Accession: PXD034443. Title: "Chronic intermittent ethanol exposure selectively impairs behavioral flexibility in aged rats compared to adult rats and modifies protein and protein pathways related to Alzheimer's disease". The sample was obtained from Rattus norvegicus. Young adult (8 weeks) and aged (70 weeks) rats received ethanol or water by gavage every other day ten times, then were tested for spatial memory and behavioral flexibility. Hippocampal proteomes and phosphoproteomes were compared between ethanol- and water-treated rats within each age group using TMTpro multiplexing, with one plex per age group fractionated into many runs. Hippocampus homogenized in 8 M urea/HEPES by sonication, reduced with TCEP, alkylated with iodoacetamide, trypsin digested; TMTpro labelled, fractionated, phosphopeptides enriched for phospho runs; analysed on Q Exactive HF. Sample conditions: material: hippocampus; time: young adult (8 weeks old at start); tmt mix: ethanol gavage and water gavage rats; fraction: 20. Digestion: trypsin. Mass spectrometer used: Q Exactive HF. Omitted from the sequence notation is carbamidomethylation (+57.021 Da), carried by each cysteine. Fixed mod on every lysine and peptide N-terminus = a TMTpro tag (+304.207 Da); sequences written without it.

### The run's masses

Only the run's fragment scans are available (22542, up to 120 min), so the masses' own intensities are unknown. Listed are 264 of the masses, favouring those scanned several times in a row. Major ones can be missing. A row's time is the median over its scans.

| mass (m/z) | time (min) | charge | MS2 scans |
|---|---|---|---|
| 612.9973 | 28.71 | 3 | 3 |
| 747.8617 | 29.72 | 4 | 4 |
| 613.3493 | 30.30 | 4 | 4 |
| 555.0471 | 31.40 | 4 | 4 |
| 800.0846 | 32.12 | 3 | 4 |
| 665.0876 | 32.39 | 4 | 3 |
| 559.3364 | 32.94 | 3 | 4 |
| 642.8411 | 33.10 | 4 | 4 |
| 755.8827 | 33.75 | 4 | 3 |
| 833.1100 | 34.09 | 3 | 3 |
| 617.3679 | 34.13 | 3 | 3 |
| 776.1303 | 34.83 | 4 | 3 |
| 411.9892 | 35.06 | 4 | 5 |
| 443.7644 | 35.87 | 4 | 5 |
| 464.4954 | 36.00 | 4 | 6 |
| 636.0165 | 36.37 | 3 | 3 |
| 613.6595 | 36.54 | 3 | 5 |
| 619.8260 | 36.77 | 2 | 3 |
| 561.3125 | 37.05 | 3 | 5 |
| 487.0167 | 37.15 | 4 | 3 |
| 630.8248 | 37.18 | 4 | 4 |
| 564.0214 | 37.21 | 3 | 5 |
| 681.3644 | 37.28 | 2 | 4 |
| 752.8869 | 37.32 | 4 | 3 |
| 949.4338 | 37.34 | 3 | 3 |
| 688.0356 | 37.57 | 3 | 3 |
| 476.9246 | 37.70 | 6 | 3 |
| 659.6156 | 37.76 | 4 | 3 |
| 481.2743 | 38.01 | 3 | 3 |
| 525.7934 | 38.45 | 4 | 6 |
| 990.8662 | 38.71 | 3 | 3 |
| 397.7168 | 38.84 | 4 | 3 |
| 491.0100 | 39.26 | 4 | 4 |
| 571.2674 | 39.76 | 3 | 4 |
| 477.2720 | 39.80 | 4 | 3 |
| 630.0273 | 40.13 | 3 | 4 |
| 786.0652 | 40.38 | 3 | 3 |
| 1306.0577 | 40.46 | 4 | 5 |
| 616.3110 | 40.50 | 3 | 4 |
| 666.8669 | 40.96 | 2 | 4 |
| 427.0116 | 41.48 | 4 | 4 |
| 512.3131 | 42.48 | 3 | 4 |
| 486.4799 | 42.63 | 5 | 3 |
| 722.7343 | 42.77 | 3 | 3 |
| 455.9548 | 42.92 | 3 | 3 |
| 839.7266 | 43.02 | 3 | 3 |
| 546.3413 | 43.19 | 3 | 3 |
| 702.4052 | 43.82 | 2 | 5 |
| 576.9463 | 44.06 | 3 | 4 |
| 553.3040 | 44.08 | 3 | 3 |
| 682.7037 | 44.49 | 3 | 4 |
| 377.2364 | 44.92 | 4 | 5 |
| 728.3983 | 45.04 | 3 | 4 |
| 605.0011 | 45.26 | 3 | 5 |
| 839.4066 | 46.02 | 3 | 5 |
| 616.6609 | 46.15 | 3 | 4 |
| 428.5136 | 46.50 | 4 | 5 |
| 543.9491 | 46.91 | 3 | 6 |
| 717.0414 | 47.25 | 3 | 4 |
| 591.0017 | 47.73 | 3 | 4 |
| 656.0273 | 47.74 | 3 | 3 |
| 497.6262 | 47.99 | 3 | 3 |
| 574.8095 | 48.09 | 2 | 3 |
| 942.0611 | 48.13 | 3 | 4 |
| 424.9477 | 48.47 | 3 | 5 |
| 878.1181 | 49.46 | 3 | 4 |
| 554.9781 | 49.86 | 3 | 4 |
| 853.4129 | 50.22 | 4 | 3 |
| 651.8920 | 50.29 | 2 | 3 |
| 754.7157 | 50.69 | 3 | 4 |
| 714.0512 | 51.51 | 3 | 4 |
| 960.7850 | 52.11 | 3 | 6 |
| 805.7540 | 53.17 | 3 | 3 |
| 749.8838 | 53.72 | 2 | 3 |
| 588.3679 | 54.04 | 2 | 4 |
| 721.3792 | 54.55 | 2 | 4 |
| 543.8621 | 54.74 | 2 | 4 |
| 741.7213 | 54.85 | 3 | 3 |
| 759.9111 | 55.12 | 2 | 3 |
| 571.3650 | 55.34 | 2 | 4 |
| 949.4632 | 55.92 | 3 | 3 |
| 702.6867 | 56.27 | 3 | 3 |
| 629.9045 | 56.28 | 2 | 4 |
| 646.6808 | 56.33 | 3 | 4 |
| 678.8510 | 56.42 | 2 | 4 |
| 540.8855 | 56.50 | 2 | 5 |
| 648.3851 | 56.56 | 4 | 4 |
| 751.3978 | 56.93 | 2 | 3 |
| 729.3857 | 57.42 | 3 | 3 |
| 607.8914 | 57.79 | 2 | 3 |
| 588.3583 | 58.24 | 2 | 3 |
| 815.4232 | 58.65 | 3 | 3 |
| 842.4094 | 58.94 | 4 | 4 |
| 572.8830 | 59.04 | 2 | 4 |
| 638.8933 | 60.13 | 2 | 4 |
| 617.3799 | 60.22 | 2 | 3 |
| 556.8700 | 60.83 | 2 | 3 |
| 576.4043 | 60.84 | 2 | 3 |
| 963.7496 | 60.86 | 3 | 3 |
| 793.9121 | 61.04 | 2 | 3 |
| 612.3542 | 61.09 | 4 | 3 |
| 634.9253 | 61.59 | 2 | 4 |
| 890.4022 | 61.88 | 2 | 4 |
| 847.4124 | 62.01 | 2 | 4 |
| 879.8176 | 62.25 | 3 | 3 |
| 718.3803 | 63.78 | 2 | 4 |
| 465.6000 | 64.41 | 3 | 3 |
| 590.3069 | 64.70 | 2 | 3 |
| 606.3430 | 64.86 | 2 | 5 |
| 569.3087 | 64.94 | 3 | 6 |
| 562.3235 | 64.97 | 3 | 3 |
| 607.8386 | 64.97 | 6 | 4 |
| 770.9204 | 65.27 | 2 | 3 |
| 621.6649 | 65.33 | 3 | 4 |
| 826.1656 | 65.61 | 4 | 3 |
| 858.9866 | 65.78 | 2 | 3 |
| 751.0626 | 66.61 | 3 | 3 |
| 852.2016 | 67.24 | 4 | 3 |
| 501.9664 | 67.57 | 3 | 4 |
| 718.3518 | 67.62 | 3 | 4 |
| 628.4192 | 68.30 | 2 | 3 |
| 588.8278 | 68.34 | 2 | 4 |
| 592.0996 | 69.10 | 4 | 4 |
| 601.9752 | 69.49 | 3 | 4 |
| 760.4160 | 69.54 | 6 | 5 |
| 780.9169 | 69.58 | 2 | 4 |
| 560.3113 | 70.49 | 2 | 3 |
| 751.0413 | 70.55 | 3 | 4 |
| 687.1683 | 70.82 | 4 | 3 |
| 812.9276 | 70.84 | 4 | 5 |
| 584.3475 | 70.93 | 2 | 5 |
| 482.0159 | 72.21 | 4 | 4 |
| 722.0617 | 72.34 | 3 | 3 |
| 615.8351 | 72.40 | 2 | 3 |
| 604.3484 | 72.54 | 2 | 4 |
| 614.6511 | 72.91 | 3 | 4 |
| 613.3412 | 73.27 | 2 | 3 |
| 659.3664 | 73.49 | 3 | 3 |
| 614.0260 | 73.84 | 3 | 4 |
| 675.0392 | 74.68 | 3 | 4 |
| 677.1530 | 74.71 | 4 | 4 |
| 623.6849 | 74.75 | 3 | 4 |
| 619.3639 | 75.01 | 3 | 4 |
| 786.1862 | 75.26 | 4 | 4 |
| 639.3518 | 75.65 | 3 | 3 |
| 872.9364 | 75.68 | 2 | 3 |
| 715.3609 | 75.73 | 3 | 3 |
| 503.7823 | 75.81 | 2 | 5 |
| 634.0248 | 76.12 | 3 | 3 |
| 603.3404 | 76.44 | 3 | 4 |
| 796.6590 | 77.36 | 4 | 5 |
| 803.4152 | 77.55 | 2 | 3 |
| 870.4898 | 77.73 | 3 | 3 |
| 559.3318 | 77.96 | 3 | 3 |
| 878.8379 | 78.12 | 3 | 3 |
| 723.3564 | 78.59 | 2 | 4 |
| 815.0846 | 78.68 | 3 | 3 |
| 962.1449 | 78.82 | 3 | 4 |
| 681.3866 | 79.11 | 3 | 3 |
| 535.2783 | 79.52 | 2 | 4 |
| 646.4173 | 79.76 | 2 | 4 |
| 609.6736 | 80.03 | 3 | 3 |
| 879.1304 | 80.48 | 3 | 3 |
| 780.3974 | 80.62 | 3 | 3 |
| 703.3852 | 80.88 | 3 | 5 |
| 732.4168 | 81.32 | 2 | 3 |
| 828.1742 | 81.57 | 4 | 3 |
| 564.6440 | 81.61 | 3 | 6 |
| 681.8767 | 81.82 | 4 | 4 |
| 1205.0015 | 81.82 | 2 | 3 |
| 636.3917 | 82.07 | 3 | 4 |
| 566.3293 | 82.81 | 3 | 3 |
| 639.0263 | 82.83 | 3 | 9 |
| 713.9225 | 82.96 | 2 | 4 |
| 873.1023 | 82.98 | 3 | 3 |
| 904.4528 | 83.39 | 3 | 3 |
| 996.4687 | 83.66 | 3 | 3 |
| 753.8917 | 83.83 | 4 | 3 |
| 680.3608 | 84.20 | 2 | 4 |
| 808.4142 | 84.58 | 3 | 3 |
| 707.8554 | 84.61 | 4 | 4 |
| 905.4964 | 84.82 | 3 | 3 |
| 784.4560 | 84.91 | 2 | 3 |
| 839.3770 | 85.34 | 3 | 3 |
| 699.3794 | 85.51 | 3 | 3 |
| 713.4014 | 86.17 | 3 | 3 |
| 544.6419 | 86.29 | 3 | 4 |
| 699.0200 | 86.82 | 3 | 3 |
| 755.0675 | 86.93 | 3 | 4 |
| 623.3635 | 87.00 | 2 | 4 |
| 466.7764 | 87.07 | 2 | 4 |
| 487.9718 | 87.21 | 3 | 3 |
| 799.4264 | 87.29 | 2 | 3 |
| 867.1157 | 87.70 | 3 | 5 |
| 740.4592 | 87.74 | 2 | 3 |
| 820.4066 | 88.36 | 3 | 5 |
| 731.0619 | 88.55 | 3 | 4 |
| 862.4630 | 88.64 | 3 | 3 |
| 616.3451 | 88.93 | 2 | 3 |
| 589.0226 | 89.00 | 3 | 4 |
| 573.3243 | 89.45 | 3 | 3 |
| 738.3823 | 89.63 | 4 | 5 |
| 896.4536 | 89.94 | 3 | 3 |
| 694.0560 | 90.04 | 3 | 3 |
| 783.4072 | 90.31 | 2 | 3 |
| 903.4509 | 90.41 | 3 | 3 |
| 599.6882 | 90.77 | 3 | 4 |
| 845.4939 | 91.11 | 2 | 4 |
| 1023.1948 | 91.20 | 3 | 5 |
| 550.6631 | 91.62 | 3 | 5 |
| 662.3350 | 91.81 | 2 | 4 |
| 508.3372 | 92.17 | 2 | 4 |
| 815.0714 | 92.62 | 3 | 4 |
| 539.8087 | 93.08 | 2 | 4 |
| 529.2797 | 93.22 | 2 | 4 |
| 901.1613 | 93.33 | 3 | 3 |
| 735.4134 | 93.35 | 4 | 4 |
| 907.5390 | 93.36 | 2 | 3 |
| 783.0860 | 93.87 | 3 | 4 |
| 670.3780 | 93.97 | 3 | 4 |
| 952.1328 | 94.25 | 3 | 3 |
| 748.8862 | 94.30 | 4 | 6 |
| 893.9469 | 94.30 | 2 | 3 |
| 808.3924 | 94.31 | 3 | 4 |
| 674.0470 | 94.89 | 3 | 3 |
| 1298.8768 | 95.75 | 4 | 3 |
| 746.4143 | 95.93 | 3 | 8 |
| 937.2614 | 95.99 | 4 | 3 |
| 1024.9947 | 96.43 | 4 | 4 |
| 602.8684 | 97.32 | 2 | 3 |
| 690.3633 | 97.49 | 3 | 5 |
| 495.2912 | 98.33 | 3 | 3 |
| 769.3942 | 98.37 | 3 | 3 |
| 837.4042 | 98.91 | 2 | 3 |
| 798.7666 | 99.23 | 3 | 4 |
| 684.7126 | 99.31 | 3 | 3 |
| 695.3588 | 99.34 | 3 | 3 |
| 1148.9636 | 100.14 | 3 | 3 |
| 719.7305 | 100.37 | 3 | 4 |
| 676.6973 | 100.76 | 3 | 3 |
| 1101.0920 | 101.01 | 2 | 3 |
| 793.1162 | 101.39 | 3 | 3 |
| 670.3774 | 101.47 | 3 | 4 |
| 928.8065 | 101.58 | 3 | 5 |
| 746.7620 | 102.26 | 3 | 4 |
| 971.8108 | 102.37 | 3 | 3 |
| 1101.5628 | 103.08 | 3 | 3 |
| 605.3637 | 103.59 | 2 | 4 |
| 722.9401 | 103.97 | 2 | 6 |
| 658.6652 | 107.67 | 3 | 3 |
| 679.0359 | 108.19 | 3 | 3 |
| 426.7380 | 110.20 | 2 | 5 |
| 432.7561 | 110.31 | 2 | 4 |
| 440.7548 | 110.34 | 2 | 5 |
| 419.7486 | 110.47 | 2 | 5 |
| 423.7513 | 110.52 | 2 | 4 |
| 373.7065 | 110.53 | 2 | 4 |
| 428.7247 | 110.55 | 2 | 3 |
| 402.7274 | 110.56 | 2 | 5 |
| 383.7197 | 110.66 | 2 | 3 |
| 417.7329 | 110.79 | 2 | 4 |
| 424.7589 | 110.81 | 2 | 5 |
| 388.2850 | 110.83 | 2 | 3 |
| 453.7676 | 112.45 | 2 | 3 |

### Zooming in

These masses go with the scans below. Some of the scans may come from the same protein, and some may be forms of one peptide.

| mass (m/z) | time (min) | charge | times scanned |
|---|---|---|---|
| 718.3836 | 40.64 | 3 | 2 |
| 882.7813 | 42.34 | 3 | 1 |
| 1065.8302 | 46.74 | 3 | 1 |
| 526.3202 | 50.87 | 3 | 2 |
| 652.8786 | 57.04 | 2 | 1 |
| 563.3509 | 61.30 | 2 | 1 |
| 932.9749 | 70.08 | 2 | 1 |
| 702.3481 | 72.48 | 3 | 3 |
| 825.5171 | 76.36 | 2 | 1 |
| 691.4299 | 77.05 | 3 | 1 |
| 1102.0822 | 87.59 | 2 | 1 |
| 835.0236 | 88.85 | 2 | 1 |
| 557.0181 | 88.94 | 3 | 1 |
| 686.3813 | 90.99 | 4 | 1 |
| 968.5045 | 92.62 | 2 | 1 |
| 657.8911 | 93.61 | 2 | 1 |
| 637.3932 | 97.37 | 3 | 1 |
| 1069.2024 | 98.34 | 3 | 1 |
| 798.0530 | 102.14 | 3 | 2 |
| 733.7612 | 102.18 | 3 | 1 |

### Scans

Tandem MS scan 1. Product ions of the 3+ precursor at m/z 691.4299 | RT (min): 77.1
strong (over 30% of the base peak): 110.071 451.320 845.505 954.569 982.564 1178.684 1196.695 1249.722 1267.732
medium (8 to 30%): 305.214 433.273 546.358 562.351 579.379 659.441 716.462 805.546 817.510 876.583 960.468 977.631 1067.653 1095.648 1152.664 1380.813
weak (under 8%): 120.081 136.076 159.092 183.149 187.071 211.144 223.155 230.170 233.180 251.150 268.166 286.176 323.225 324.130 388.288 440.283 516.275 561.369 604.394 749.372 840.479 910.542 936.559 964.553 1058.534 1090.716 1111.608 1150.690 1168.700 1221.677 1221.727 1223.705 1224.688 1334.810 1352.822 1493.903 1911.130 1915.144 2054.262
Best candidate: QLLGEHLTAILQK
Posterior probability: 0.99
Close rivals: none
Protein: Cullin-4A (Cul4a, B2RYJ3)
Peak assignments: {"immonium H": 110.071, "int. GE": 187.071, "int. HL-CO": 223.155, "int. HL": 251.150, "int. LTA-H2O": 268.166, "int. LTA": 286.176, "tag ion": 305.214, "int. GEH": 324.130, "b1": 433.273, "y1": 451.320, "b2": 546.358, "y2-H2O": 561.369, "y2-NH3": 562.351, "y2": 579.379, "b3": 659.441, "b4": 716.462, "y4": 805.546, "a5": 817.510, "b5": 845.505, "y5": 876.583, "a6": 954.569, "b6-H2O": 964.553, "y6": 977.631, "b6": 982.564, "a7": 1067.653, "y7": 1090.716, "b7": 1095.648, "a8": 1168.700, "b8-H2O": 1178.684, "b8": 1196.695, "b9-H2O": 1249.722, "b9": 1267.732, "a10": 1352.822, "b10": 1380.813, "b11": 1493.903}

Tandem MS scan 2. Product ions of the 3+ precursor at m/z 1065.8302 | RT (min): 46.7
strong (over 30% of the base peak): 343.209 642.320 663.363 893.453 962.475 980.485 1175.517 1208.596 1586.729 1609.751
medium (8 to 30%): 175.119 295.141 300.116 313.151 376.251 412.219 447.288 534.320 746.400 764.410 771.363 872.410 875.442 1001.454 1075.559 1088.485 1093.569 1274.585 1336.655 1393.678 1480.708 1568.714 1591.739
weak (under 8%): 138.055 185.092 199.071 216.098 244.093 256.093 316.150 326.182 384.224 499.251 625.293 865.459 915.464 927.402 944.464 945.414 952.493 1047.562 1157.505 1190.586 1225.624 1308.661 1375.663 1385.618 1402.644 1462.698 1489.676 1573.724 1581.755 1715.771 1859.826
Best candidate: AASETESLDQGSEPSQVSSETEPSDPAR
Posterior probability: 0.99
Close rivals: none
Protein: HECT-type E3 ubiquitin transferase (Hecw2, D4ADD3)
Peak assignments: {"y1": 175.119, "int. PS": 185.092, "int. SQ": 216.098, "int. DQ": 244.093, "y6-NH3^2+": 313.151, "int. SLD": 316.150, "y3-NH3": 326.182, "y3": 343.209, "b1": 376.251, "int. PSQV": 412.219, "b2": 447.288, "int. PSQVS": 499.251, "b3": 534.320, "y6-NH3": 625.293, "y6": 642.320, "b4": 663.363, "b5-H2O": 746.400, "b5": 764.410, "y7": 771.363, "a6": 865.459, "y8": 872.410, "b6-H2O": 875.442, "b6": 893.453, "a7": 952.493, "b7-H2O": 962.475, "b7": 980.485, "y9": 1001.454, "b8-H2O": 1075.559, "y10": 1088.485, "b8": 1093.569, "y11-H2O": 1157.505, "y11": 1175.517, "b9-H2O": 1190.586, "b9": 1208.596, "y12": 1274.585, "a10": 1308.661, "b10": 1336.655, "b11-H2O": 1375.663, "y13-NH3": 1385.618, "b11": 1393.678, "y13": 1402.644, "b12-H2O": 1462.698, "b12": 1480.708, "y14": 1489.676, "y15-H2O": 1568.714, "a13": 1581.755, "y15": 1586.729, "b13-H2O": 1591.739, "b13": 1609.751, "y16": 1715.771, "y18": 1859.826}

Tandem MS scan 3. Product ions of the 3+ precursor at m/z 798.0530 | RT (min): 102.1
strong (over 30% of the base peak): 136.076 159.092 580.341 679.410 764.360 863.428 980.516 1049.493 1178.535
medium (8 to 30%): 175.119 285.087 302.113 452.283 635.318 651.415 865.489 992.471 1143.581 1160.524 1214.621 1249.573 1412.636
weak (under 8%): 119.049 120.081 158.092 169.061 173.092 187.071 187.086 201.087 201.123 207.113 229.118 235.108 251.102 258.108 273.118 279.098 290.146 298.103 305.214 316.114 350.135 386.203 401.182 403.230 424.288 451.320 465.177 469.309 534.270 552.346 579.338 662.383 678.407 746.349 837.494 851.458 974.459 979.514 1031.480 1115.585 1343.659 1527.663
Best candidate: FQVWDYAEGEVETMLDR
Posterior probability: 0.99
Close rivals: none
Protein: 5-hydroxymethyl-dUMP N-hydrolase (Dnph1, O35820)
Peak assignments: {"immonium F": 120.081, "immonium Y": 136.076, "y1-NH3": 158.092, "immonium W": 159.092, "int. EG-H2O": 169.061, "int. AE-CO": 173.092, "y1": 175.119, "int. EG": 187.071, "int. AE": 201.087, "int. EV-CO": 201.123, "int. YA-CO": 207.113, "int. EV": 229.118, "int. YA": 235.108, "int. DY-CO": 251.102, "int. AEG": 258.108, "y2-NH3": 273.118, "int. DY": 279.098, "y2": 290.146, "int. EGE-H2O": 298.103, "int. WD": 302.113, "tag ion": 305.214, "int. EGE": 316.114, "int. DYA": 350.135, "y3-NH3": 386.203, "int. VWD": 401.182, "y3": 403.230, "a1": 424.288, "b1": 452.283, "int. WDY": 465.177, "y4": 534.270, "a2": 552.346, "b2": 580.341, "y5": 635.318, "a3": 651.415, "b3-NH3": 662.383, "b3": 679.410, "y6-H2O": 746.349, "y6": 764.360, "a4": 837.494, "y7": 863.428, "b4": 865.489, "y8-H2O": 974.459, "b5": 980.516, "y8": 992.471, "y9-H2O": 1031.480, "y9": 1049.493, "a6": 1115.585, "b6": 1143.581, "y10-H2O": 1160.524, "y10": 1178.535, "b7": 1214.621, "y11": 1249.573, "b8": 1343.659, "y12": 1412.636, "y13": 1527.663}

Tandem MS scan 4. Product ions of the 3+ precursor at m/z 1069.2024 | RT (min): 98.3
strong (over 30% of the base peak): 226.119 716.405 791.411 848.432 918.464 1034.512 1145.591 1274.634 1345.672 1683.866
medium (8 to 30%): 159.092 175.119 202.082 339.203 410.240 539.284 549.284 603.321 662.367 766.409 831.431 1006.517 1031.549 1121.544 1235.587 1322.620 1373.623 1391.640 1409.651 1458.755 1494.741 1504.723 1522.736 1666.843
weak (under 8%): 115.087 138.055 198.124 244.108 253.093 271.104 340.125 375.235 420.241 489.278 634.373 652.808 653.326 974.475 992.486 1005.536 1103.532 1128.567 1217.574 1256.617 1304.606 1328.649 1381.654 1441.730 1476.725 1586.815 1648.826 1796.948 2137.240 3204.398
Best candidate: DEIEGWSNSSLPQLAENISDLNNSLR
Posterior probability: 0.99
Close rivals: none
Protein: Spectrin repeat containing nuclear envelope protein 1 (Syne1, A0ABK0LEP2)
Peak assignments: {"immonium W": 159.092, "y1": 175.119, "int. PQ-CO": 198.124, "int. SN": 202.082, "int. PQ": 226.119, "int. GW": 244.108, "int. LPQ": 339.203, "y3": 375.235, "int. PQLA": 410.240, "b1": 420.241, "y4": 489.278, "int. PQLAE": 539.284, "b2": 549.284, "y5": 603.321, "a3": 634.373, "int. PQLAEN": 653.326, "b3": 662.367, "y6": 716.405, "b4": 791.411, "y7": 831.431, "b5": 848.432, "y8": 918.464, "a6": 1006.517, "y9": 1031.549, "b6": 1034.512, "b7-H2O": 1103.532, "b7": 1121.544, "y10-NH3": 1128.567, "y10": 1145.591, "b8-H2O": 1217.574, "b8": 1235.587, "y11-H2O": 1256.617, "y11": 1274.634, "b9-H2O": 1304.606, "b9": 1322.620, "y12-NH3": 1328.649, "y12": 1345.672, "a10": 1381.654, "b10-H2O": 1391.640, "b10": 1409.651, "y13-NH3": 1441.730, "y13": 1458.755, "a11": 1494.741, "b11-H2O": 1504.723, "b11": 1522.736, "y14": 1586.815, "y15-NH3": 1666.843, "y15": 1683.866, "y16": 1796.948}

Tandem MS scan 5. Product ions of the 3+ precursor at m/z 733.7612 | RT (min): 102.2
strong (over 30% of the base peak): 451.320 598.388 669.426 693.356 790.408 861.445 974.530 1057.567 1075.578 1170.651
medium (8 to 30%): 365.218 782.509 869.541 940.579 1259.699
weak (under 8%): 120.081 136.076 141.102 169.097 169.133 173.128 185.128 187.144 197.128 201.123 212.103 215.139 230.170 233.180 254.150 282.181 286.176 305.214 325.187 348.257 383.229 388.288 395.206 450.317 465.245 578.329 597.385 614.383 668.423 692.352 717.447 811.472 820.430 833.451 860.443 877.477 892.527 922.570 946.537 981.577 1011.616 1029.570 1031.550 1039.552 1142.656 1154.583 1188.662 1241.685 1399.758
Best candidate: CLDPALTIAASLAFK
Posterior probability: 0.99
Close rivals: none
Protein: RNA helicase (Dhx57, A0A0G2JZH9)
Peak assignments: {"immonium F": 120.081, "int. PA-CO": 141.102, "int. PA": 169.097, "int. SL-CO": 173.128, "int. AL": 185.128, "int. LT-CO": 187.144, "int. LT-H2O": 197.128, "int. SL": 201.123, "int. LT": 215.139, "int. PAL": 282.181, "int. ALT": 286.176, "tag ion": 305.214, "int. PALT": 383.229, "y1": 451.320, "b1": 465.245, "b2": 578.329, "y2": 598.388, "y3": 669.426, "b3": 693.356, "y4": 782.509, "b4": 790.408, "y13^2+": 811.472, "a5": 833.451, "b5": 861.445, "y5": 869.541, "y6-H2O": 922.570, "y6": 940.579, "a6": 946.537, "b6": 974.530, "y7": 1011.616, "b7-H2O": 1057.567, "b7": 1075.578, "b8-H2O": 1170.651, "b8": 1188.662, "b9-H2O": 1241.685, "b9": 1259.699, "b11-H2O": 1399.758}

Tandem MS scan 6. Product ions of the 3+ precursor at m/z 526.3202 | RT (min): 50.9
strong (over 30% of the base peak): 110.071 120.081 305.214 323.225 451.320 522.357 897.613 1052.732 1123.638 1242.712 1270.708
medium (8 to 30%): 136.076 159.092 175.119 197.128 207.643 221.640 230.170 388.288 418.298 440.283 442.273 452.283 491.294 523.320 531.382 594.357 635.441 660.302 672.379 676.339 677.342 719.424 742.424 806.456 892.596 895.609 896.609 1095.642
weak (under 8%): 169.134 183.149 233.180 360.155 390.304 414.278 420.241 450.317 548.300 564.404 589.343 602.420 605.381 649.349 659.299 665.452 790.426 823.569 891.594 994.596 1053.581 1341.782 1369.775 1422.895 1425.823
Best candidate: WINSHLAK
Posterior probability: 0.90
Close rivals: none
Protein: Spectrin repeat containing nuclear envelope protein 1 (Syne1, A0ABK0LEP2)
Peak assignments: {"immonium H": 110.071, "immonium W": 159.092, "tag ion": 305.214, "y1": 451.320, "b1": 491.294, "y2": 522.357, "y3": 635.441}

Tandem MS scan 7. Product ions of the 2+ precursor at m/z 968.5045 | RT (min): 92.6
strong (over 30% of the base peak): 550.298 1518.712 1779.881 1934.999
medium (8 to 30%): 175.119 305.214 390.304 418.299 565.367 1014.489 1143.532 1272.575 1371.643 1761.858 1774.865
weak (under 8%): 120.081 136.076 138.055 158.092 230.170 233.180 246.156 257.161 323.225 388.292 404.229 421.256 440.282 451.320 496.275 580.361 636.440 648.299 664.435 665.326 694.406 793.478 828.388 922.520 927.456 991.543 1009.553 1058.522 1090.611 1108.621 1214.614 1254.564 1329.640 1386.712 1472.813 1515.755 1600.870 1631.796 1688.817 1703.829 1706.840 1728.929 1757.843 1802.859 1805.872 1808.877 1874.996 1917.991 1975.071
Best candidate: IFVEESVYDEFVR
Posterior probability: 0.99
Close rivals: none
Protein: Aldehyde dehydrogenase 1A1 (Aldh1a1, P51647)
Peak assignments: {"immonium F": 120.081, "immonium Y": 136.076, "y1-NH3": 158.092, "y1": 175.119, "y2-NH3": 257.161, "tag ion": 305.214, "a1": 390.304, "y3-NH3": 404.229, "b1": 418.299, "y3": 421.256, "y4": 550.298, "b2": 565.367, "a3": 636.440, "y5-NH3": 648.299, "b3": 664.435, "y5": 665.326, "b4": 793.478, "y6": 828.388, "b5": 922.520, "y7": 927.456, "b6-H2O": 991.543, "b6": 1009.553, "y8": 1014.489, "b7-H2O": 1090.611, "b7": 1108.621, "y9": 1143.532, "y10-H2O": 1254.564, "y10": 1272.575, "y11": 1371.643, "b9": 1386.712, "b10": 1515.755, "y12": 1518.712}

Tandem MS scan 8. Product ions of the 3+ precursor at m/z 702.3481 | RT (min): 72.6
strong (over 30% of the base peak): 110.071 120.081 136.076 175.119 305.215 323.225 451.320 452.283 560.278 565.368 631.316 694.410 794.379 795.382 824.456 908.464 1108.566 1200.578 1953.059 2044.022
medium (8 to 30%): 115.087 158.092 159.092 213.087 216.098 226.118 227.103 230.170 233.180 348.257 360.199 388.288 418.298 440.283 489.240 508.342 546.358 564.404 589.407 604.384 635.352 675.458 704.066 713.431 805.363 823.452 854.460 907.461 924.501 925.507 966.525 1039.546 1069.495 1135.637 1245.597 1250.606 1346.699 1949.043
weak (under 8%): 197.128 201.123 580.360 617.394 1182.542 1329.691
Best candidate: FLEETNCLYAAEGQR
Posterior probability: 0.99
Close rivals: none
Protein: Cullin-4A (Cul4a, B2RYJ3)
Peak assignments: {"immonium F": 120.081, "immonium Y": 136.076, "y1-NH3": 158.092, "y1": 175.119, "tag ion": 305.215, "y3": 360.199, "b1": 452.283, "y4": 489.240, "y5": 560.278, "b2": 565.368, "y6": 631.316, "b3": 694.410, "y7": 794.379, "b4": 823.452, "y8": 907.461, "b5": 924.501}

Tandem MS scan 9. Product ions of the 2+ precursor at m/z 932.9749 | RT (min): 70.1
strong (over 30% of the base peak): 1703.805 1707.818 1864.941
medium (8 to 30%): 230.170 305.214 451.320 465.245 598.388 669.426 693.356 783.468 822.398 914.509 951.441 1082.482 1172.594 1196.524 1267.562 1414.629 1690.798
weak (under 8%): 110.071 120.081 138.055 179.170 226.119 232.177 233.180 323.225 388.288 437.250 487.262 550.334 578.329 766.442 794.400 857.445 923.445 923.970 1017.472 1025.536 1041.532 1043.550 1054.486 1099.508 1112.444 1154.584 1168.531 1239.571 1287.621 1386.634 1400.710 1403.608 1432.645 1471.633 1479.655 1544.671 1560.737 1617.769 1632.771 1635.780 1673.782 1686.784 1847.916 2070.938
Best candidate: CLDEEMNAFK
Posterior probability: 0.99
Close rivals: none
Protein: Septin (Septin6, A0A8I6AA08)
Peak assignments: {"immonium F": 120.081, "tag ion": 305.214, "a1": 437.250, "y1": 451.320, "b1": 465.245, "a2": 550.334, "b2": 578.329, "y2": 598.388, "y3": 669.426, "b3": 693.356, "y4-NH3": 766.442, "y4": 783.468, "a4": 794.400, "b4": 822.398, "y5": 914.509, "a5": 923.445, "p-H2O^2+": 923.970, "b5": 951.441, "y6-H2O": 1025.536, "y6": 1043.550, "a6": 1054.486, "b6": 1082.482, "y7-H2O": 1154.584, "a7": 1168.531, "y7": 1172.594, "b7": 1196.524, "a8": 1239.571, "b8": 1267.562, "y8": 1287.621, "a9": 1386.634, "y9": 1400.710, "b9": 1414.629, "p": 1864.941}

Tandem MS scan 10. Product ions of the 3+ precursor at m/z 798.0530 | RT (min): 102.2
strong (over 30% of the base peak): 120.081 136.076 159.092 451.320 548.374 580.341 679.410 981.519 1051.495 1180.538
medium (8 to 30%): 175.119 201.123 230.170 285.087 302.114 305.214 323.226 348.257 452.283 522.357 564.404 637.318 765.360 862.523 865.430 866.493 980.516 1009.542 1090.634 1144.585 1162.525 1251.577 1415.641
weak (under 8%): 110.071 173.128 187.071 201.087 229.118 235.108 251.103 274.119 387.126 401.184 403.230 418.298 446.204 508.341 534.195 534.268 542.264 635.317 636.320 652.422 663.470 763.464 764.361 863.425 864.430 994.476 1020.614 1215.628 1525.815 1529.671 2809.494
The same precursor as scan 3 and at about the same time. Recurring here: scan 3's b3, b5, y1, y3, y4, y5, y6 and y7.
Best candidate: FQVWDYAEGEVETMLDR
Posterior probability: 0.99
Close rivals: none
Protein: 5-hydroxymethyl-dUMP N-hydrolase (Dnph1, O35820)
Peak assignments: {"immonium F": 120.081, "immonium Y": 136.076, "immonium W": 159.092, "y1": 175.119, "tag ion": 305.214, "int. VWD": 401.184, "y3": 403.230, "b1": 452.283, "y4": 534.268, "b2": 580.341, "y5": 635.317, "b3": 679.410, "y6": 764.361, "y7": 863.425, "b5": 980.516}

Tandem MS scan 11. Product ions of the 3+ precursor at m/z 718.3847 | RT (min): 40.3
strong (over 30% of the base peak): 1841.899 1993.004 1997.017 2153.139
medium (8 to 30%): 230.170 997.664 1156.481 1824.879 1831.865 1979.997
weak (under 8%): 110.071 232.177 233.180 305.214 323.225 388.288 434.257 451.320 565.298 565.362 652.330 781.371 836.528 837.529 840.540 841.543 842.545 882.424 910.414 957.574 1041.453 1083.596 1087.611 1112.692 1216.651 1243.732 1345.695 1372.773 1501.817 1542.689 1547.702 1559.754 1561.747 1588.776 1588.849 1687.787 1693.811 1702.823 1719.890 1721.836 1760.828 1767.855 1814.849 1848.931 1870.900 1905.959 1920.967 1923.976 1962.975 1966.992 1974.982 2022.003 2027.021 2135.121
Best candidate: EMSEEMDKNK
Posterior probability: 0.99
Close rivals: none
Protein: Spectrin repeat containing nuclear envelope protein 1 (Syne1, A0ABK0LEP2)
Peak assignments: {"tag ion": 305.214, "b1": 434.257, "y1": 451.320, "b2": 565.298, "y2": 565.362, "b3": 652.330, "b4": 781.371, "a5": 882.424, "b5": 910.414, "y3": 997.664, "b6": 1041.453, "y4": 1112.692, "b7": 1156.481, "y5": 1243.732, "y6": 1372.773, "y7": 1501.817, "b8": 1588.776, "y8": 1588.849, "b9": 1702.823, "y9": 1719.890, "p": 2153.139}

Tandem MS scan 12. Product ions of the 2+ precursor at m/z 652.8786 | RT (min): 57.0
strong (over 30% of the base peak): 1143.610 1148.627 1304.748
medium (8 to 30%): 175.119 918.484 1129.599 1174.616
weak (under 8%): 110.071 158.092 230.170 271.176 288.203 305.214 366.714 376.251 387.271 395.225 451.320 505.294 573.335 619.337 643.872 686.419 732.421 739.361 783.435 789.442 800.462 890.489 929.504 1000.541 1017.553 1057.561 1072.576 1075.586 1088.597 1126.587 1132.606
Best candidate: AENLGEVLR
Posterior probability: 0.99
Close rivals: none
Protein: Transmembrane 9 superfamily member 4 (Tm9sf4, Q4KLL4)
Peak assignments: {"y1-NH3": 158.092, "y1": 175.119, "y2-NH3": 271.176, "y2": 288.203, "tag ion": 305.214, "b1": 376.251, "y3": 387.271, "b2": 505.294, "y5": 573.335, "b3": 619.337, "p-H2O^2+": 643.872, "y6": 686.419, "b4": 732.421, "y7-NH3": 783.435, "b5": 789.442, "y7": 800.462, "a6": 890.489, "b6": 918.484, "y8": 929.504, "b7": 1017.553, "p": 1304.748}

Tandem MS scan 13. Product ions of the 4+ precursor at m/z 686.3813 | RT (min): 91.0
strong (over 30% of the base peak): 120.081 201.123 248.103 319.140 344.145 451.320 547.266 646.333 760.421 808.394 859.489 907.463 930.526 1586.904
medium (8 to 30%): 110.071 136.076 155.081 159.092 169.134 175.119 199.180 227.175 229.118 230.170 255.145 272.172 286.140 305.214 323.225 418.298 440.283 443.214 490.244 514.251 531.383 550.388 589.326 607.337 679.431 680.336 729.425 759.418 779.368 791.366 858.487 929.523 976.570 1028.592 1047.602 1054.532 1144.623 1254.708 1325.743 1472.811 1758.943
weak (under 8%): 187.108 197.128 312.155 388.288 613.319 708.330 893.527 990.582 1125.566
Best candidate: GGSTPPALGDLFAGGFPVLRPAGQR
Posterior probability: 0.60
Close rivals: none
Protein: WAS/WASL-interacting protein family member 3 (Wipf3, Q9Z0G8), if the peptide is right
Peak assignments: {"immonium F": 120.081, "y1": 175.119, "tag ion": 305.214, "b4-H2O": 589.326, "b4": 607.337, "y9-NH3": 976.570, "y12": 1254.708, "y13": 1325.743, "y14": 1472.811}

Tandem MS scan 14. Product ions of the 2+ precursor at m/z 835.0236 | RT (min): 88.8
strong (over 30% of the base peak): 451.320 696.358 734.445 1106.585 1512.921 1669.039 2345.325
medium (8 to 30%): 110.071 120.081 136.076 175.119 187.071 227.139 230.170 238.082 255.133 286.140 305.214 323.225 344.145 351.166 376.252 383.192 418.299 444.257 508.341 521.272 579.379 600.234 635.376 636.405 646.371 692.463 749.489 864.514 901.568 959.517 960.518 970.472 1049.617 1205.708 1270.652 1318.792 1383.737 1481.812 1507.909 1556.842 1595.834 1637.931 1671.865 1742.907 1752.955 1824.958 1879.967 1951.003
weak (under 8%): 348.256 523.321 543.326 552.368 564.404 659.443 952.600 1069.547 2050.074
Best candidate: GELLSSLLTK
Posterior probability: 0.75
Close rivals: none
Protein: Spectrin repeat containing nuclear envelope protein 1 (Syne1, A0ABK0LEP2), if the peptide is right
Peak assignments: {"tag ion": 305.214, "y1": 451.320, "y2": 552.368, "y6": 952.600, "p": 1669.039}

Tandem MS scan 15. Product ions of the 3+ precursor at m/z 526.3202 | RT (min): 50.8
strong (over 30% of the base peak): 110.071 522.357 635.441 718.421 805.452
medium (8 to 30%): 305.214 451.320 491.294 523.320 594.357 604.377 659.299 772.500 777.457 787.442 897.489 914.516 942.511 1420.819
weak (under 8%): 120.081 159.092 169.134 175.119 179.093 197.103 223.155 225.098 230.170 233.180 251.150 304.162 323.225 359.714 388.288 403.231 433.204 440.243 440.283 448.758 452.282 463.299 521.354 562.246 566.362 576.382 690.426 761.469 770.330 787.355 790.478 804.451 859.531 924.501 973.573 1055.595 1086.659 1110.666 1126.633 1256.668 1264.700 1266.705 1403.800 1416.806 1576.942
The same precursor as scan 6 and at about the same time. Shared peaks include that scan's b1, y1, y2 and y3.
Best candidate: WINSHLAK
Posterior probability: 0.99
Close rivals: none
Protein: Spectrin repeat containing nuclear envelope protein 1 (Syne1, A0ABK0LEP2)
Peak assignments: {"immonium H": 110.071, "immonium W": 159.092, "int. SH-CO": 197.103, "int. HL-CO": 223.155, "int. SH": 225.098, "int. HL": 251.150, "tag ion": 305.214, "y1": 451.320, "a1": 463.299, "b1": 491.294, "y2": 522.357, "a2": 576.382, "b2": 604.377, "y3": 635.441, "a3": 690.426, "b3": 718.421, "y4": 772.500, "a4": 777.457, "b4-H2O": 787.442, "b4": 805.452, "y5": 859.531, "a5": 914.516, "b5-H2O": 924.501, "b5": 942.511, "y6": 973.573, "b6": 1055.595, "y7": 1086.659, "b7": 1126.633, "p": 1576.942}

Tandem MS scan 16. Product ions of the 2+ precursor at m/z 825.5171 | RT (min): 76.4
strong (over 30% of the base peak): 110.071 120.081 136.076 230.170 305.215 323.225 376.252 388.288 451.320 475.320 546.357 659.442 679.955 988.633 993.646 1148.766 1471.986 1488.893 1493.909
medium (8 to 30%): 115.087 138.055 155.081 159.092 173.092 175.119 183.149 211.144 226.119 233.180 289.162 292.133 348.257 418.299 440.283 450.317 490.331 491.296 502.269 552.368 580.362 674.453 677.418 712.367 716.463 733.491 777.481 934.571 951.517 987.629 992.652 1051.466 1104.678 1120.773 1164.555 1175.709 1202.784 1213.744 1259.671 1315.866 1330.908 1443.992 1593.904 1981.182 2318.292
Best candidate: AVALGKPILC
Posterior probability: 0.99
Close rivals: none
Protein: 5-hydroxymethyl-dUMP N-hydrolase (Dnph1, O35820)
Peak assignments: {"y2": 292.133, "tag ion": 305.215, "a1": 348.257, "b1": 376.252, "b2": 475.320, "y4": 502.269, "b3": 546.357, "b4": 659.442, "int. ALGK": 674.453, "b8^2+": 679.955, "b5": 716.463, "y5": 934.571, "y7": 1104.678, "a6": 1120.773, "b6": 1148.766, "y8": 1175.709, "a9": 1443.992, "b9": 1471.986}

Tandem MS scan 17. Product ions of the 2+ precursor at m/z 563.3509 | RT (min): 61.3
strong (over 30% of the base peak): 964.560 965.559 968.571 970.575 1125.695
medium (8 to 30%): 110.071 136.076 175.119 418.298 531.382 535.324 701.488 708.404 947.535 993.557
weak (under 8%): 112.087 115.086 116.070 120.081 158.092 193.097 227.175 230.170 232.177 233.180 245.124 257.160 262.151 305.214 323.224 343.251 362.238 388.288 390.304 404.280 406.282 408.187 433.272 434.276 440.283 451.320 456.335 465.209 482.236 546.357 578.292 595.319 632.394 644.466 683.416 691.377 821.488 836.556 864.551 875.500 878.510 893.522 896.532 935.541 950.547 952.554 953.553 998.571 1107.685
Best candidate: ILIGYSR
Posterior probability: 0.99
Close rivals: none
Protein: Lethal(2) giant larvae protein homolog 1 (Llgl1, Q8K4K5)
Peak assignments: {"immonium R-NH3": 112.087, "immonium Y": 136.076, "y1-NH3": 158.092, "y1": 175.119, "y2-NH3": 245.124, "y2": 262.151, "tag ion": 305.214, "a1": 390.304, "y3-NH3": 408.187, "b1": 418.298, "y4-NH3": 465.209, "y4": 482.236, "b2": 531.382, "y5-NH3": 578.292, "y5": 595.319, "b3": 644.466, "y6-NH3": 691.377, "b4": 701.488, "y6": 708.404, "a5": 836.556, "b5": 864.551, "p": 1125.695}

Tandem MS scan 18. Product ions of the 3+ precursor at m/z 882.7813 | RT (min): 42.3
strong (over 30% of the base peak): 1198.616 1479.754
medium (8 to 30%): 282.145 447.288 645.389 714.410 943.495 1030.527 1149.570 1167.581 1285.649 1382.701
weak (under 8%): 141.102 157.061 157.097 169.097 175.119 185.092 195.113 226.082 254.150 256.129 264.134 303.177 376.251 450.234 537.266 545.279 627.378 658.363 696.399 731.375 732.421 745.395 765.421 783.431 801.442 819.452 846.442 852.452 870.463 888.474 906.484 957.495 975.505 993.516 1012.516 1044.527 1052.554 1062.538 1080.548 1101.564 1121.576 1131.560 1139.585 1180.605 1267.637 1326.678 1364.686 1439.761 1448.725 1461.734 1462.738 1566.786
Best candidate: AAPTSSSSSSPPSPASPTSLNQGAR
Posterior probability: 0.99
Close rivals: none
Protein: Enhancer trap locus 4 (Etl4, A0A8I6GEH8)
Peak assignments: {"int. AP-CO": 141.102, "int. SP-CO": 157.097, "int. AP": 169.097, "y1": 175.119, "int. SP": 185.092, "int. PP": 195.113, "int. SPA": 256.129, "int. SPP-H2O": 264.134, "int. SPP": 282.145, "y3": 303.177, "b1": 376.251, "b2": 447.288, "int. PPSPA": 450.234, "int. PPSPAS": 537.266, "y5": 545.279, "b4-H2O": 627.378, "b4": 645.389, "y6": 658.363, "b5-H2O": 714.410, "y15-H2O^2+": 731.375, "b5": 732.421, "y7": 745.395, "b6-H2O": 801.442, "b6": 819.452, "y8": 846.442, "b7-H2O": 888.474, "b7": 906.484, "y9": 943.495, "b8-H2O": 975.505, "b8": 993.516, "y10-H2O": 1012.516, "y10": 1030.527, "a9": 1052.554, "b9-H2O": 1062.538, "b9": 1080.548, "y11": 1101.564, "a10": 1139.585, "b10-H2O": 1149.570, "b10": 1167.581, "y12-H2O": 1180.605, "y12": 1198.616, "y13-H2O": 1267.637, "y13": 1285.649, "y14-H2O": 1364.686, "y14": 1382.701, "b13": 1448.725, "y15-H2O": 1461.734, "y15-NH3": 1462.738, "y15": 1479.754, "y16": 1566.786}

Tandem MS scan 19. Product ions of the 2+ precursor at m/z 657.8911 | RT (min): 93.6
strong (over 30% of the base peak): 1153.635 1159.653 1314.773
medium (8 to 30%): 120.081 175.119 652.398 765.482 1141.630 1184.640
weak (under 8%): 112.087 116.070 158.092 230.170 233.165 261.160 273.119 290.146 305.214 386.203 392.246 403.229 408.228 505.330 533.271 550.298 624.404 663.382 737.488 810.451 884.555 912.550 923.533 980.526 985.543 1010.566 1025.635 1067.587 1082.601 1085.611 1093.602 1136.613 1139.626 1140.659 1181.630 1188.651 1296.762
Best candidate: SIFLFLDR
Posterior probability: 0.99
Close rivals: none
Protein: Cullin-4A (Cul4a, B2RYJ3)
Peak assignments: {"immonium R-NH3": 112.087, "immonium F": 120.081, "y1-NH3": 158.092, "y1": 175.119, "y2-NH3": 273.119, "y2": 290.146, "tag ion": 305.214, "y3-NH3": 386.203, "b1": 392.246, "y3": 403.229, "int. FLF": 408.228, "b2": 505.330, "y4-NH3": 533.271, "y4": 550.298, "a3": 624.404, "b3": 652.398, "y5": 663.382, "a4": 737.488, "b4": 765.482, "y6": 810.451, "a5": 884.555, "b5": 912.550, "y7": 923.533, "b6": 1025.635, "b7": 1140.659, "p": 1314.773}

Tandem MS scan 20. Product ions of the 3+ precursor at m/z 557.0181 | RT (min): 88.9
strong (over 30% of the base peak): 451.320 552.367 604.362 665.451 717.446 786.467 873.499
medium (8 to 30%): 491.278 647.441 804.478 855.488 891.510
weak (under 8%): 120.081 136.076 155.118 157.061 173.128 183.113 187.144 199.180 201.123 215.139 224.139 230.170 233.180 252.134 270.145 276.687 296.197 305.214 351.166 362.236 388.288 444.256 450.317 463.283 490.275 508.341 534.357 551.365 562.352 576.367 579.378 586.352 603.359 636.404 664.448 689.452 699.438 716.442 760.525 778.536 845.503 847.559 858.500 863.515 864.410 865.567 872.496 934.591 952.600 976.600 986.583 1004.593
Best candidate: GELLSSLLTK
Posterior probability: 0.99
Close rivals: none
Protein: Spectrin repeat containing nuclear envelope protein 1 (Syne1, A0ABK0LEP2)
Peak assignments: {"int. LS-CO": 173.128, "int. LS-H2O": 183.113, "int. LT-CO": 187.144, "int. LS": 201.123, "int. LT": 215.139, "y2^2+": 276.687, "tag ion": 305.214, "b1": 362.236, "y1": 451.320, "a2": 463.283, "b2": 491.278, "y2-H2O": 534.357, "y2": 552.367, "a3": 576.367, "b3-H2O": 586.352, "b3": 604.362, "y3-H2O": 647.441, "y3": 665.451, "a4": 689.452, "b4-H2O": 699.438, "b4": 717.446, "y4-H2O": 760.525, "y4": 778.536, "b5-H2O": 786.467, "b5": 804.478, "y5-H2O": 847.559, "a6": 863.515, "y5": 865.567, "b6-H2O": 873.499, "b6": 891.510, "y6-H2O": 934.591, "y6": 952.600, "a7": 976.600, "b7-H2O": 986.583, "b7": 1004.593}

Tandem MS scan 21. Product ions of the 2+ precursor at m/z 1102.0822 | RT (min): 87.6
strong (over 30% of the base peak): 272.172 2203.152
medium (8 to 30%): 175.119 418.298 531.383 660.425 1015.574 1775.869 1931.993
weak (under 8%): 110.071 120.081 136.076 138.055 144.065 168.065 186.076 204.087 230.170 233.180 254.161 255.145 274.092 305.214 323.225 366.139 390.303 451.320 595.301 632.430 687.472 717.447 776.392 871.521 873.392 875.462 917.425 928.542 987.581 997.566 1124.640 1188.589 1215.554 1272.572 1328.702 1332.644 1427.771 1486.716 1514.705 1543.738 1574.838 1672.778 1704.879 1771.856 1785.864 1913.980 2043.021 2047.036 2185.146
Best candidate: LLEGPGGSPSEVFEIDPR
Posterior probability: 0.99
Close rivals: none
Protein: Cadherin EGF LAG seven-pass G-type receptor 2 (Celsr2, A6HV01)
Peak assignments: {"immonium F": 120.081, "y1": 175.119, "y2-H2O": 254.161, "y2-NH3": 255.145, "y2": 272.172, "tag ion": 305.214, "a1": 390.303, "b1": 418.298, "b2": 531.383, "a3": 632.430, "b3": 660.425, "b4": 717.447, "y6": 776.392, "b6": 871.521, "y7": 875.462, "b7": 928.542, "a8": 987.581, "b8-H2O": 997.566, "b8": 1015.574, "y10": 1188.589, "b11": 1328.702, "y12": 1332.644, "b12": 1427.771, "y14": 1486.716, "y15": 1543.738, "b13": 1574.838, "y16": 1672.778, "y17": 1785.864, "b16-H2O": 1913.980, "b16": 1931.993, "p": 2203.152}

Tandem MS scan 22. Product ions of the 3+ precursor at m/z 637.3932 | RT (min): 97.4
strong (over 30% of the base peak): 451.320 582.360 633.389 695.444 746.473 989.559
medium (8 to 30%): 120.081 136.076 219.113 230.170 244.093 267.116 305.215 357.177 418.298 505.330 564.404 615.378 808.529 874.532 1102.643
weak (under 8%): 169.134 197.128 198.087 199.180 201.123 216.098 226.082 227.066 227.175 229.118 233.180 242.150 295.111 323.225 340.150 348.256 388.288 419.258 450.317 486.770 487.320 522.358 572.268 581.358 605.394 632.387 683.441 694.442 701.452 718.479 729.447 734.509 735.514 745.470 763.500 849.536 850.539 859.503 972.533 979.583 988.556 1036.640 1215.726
Best candidate: LSQIQDILLMK
Posterior probability: 0.99
Close rivals: none
Protein: Spectrin repeat containing nuclear envelope protein 1 (Syne1, A0ABK0LEP2)
Peak assignments: {"int. SQ-H2O": 198.087, "int. IL-CO": 199.180, "int. DI-CO": 201.123, "int. SQ": 216.098, "int. IL": 227.175, "int. DI": 229.118, "int. QI": 242.150, "int. QD": 244.093, "tag ion": 305.215, "int. IQD": 357.177, "b1": 418.298, "y1": 451.320, "b2-H2O": 487.320, "b2": 505.330, "y2": 582.360, "a3": 605.394, "b3-H2O": 615.378, "b3": 633.389, "y3": 695.444, "a4": 718.479, "b4-NH3": 729.447, "b4": 746.473, "y4": 808.529, "b5": 874.532, "b6-NH3": 972.533, "b6": 989.559, "y6": 1036.640, "b7": 1102.643, "b8": 1215.726}

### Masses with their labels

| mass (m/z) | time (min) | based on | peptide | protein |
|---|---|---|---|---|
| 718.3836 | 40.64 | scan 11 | EMSEEMDKNK | Syne1 |
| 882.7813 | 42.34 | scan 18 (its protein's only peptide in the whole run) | AAPTSSSSSSPPSPASPTSLNQGAR | Etl4 (rests on one peptide) |
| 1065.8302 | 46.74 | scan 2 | AASETESLDQGSEPSQVSSETEPSDPAR | Hecw2 |
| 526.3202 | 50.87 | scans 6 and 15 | WINSHLAK | Syne1 |
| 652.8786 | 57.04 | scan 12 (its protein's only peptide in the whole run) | AENLGEVLR | Tm9sf4 (rests on one peptide) |
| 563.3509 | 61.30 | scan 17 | ILIGYSR | Llgl1 |
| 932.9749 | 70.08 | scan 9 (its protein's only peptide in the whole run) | CLDEEMNAFK | Septin6 (rests on one peptide) |
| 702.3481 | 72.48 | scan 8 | FLEETNCLYAAEGQR | Cul4a |
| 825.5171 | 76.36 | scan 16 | AVALGKPILC | Dnph1 |
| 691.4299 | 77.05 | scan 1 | QLLGEHLTAILQK | Cul4a |
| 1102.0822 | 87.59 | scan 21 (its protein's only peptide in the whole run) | LLEGPGGSPSEVFEIDPR | Celsr2 (rests on one peptide) |
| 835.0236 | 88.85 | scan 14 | GELLSSLLTK (uncertain) | Syne1, if the peptide is right |
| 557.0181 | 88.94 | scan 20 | GELLSSLLTK | Syne1 |
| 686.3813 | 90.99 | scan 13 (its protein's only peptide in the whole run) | GGSTPPALGDLFAGGFPVLRPAGQR (uncertain) | Wipf3, if the peptide is right (rests on one peptide) |
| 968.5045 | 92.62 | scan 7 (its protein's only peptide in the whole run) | IFVEESVYDEFVR | Aldh1a1 (rests on one peptide) |
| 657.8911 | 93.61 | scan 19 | SIFLFLDR | Cul4a |
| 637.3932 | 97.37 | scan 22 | LSQIQDILLMK | Syne1 |
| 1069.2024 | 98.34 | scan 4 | DEIEGWSNSSLPQLAENISDLNNSLR | Syne1 |
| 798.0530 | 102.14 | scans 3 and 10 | FQVWDYAEGEVETMLDR | Dnph1 |
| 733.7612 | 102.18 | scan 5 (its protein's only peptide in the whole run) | CLDPALTIAASLAFK | Dhx57 (rests on one peptide) |

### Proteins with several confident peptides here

- Scans 1, 8 and 19: 3 peptides of Cullin-4A (Cul4a, B2RYJ3). These scans cover residues 151-158, 235-249 and 293-305 of its 759 residues.
- Scans 3, 10 and 16: 2 peptides of 5-hydroxymethyl-dUMP N-hydrolase (Dnph1, O35820). These scans cover residues 97-106 and 129-145 of its 163 residues.
- Scans 4, 6, 11, 15, 20 and 22: 5 peptides of Spectrin repeat containing nuclear envelope protein 1 (Syne1, A0ABK0LEP2). These scans cover residues 36-43, 2195-2220, 2652-2662, 3116-3125 and 6431-6440 of its 8820 residues. Scan 14 may belong here too.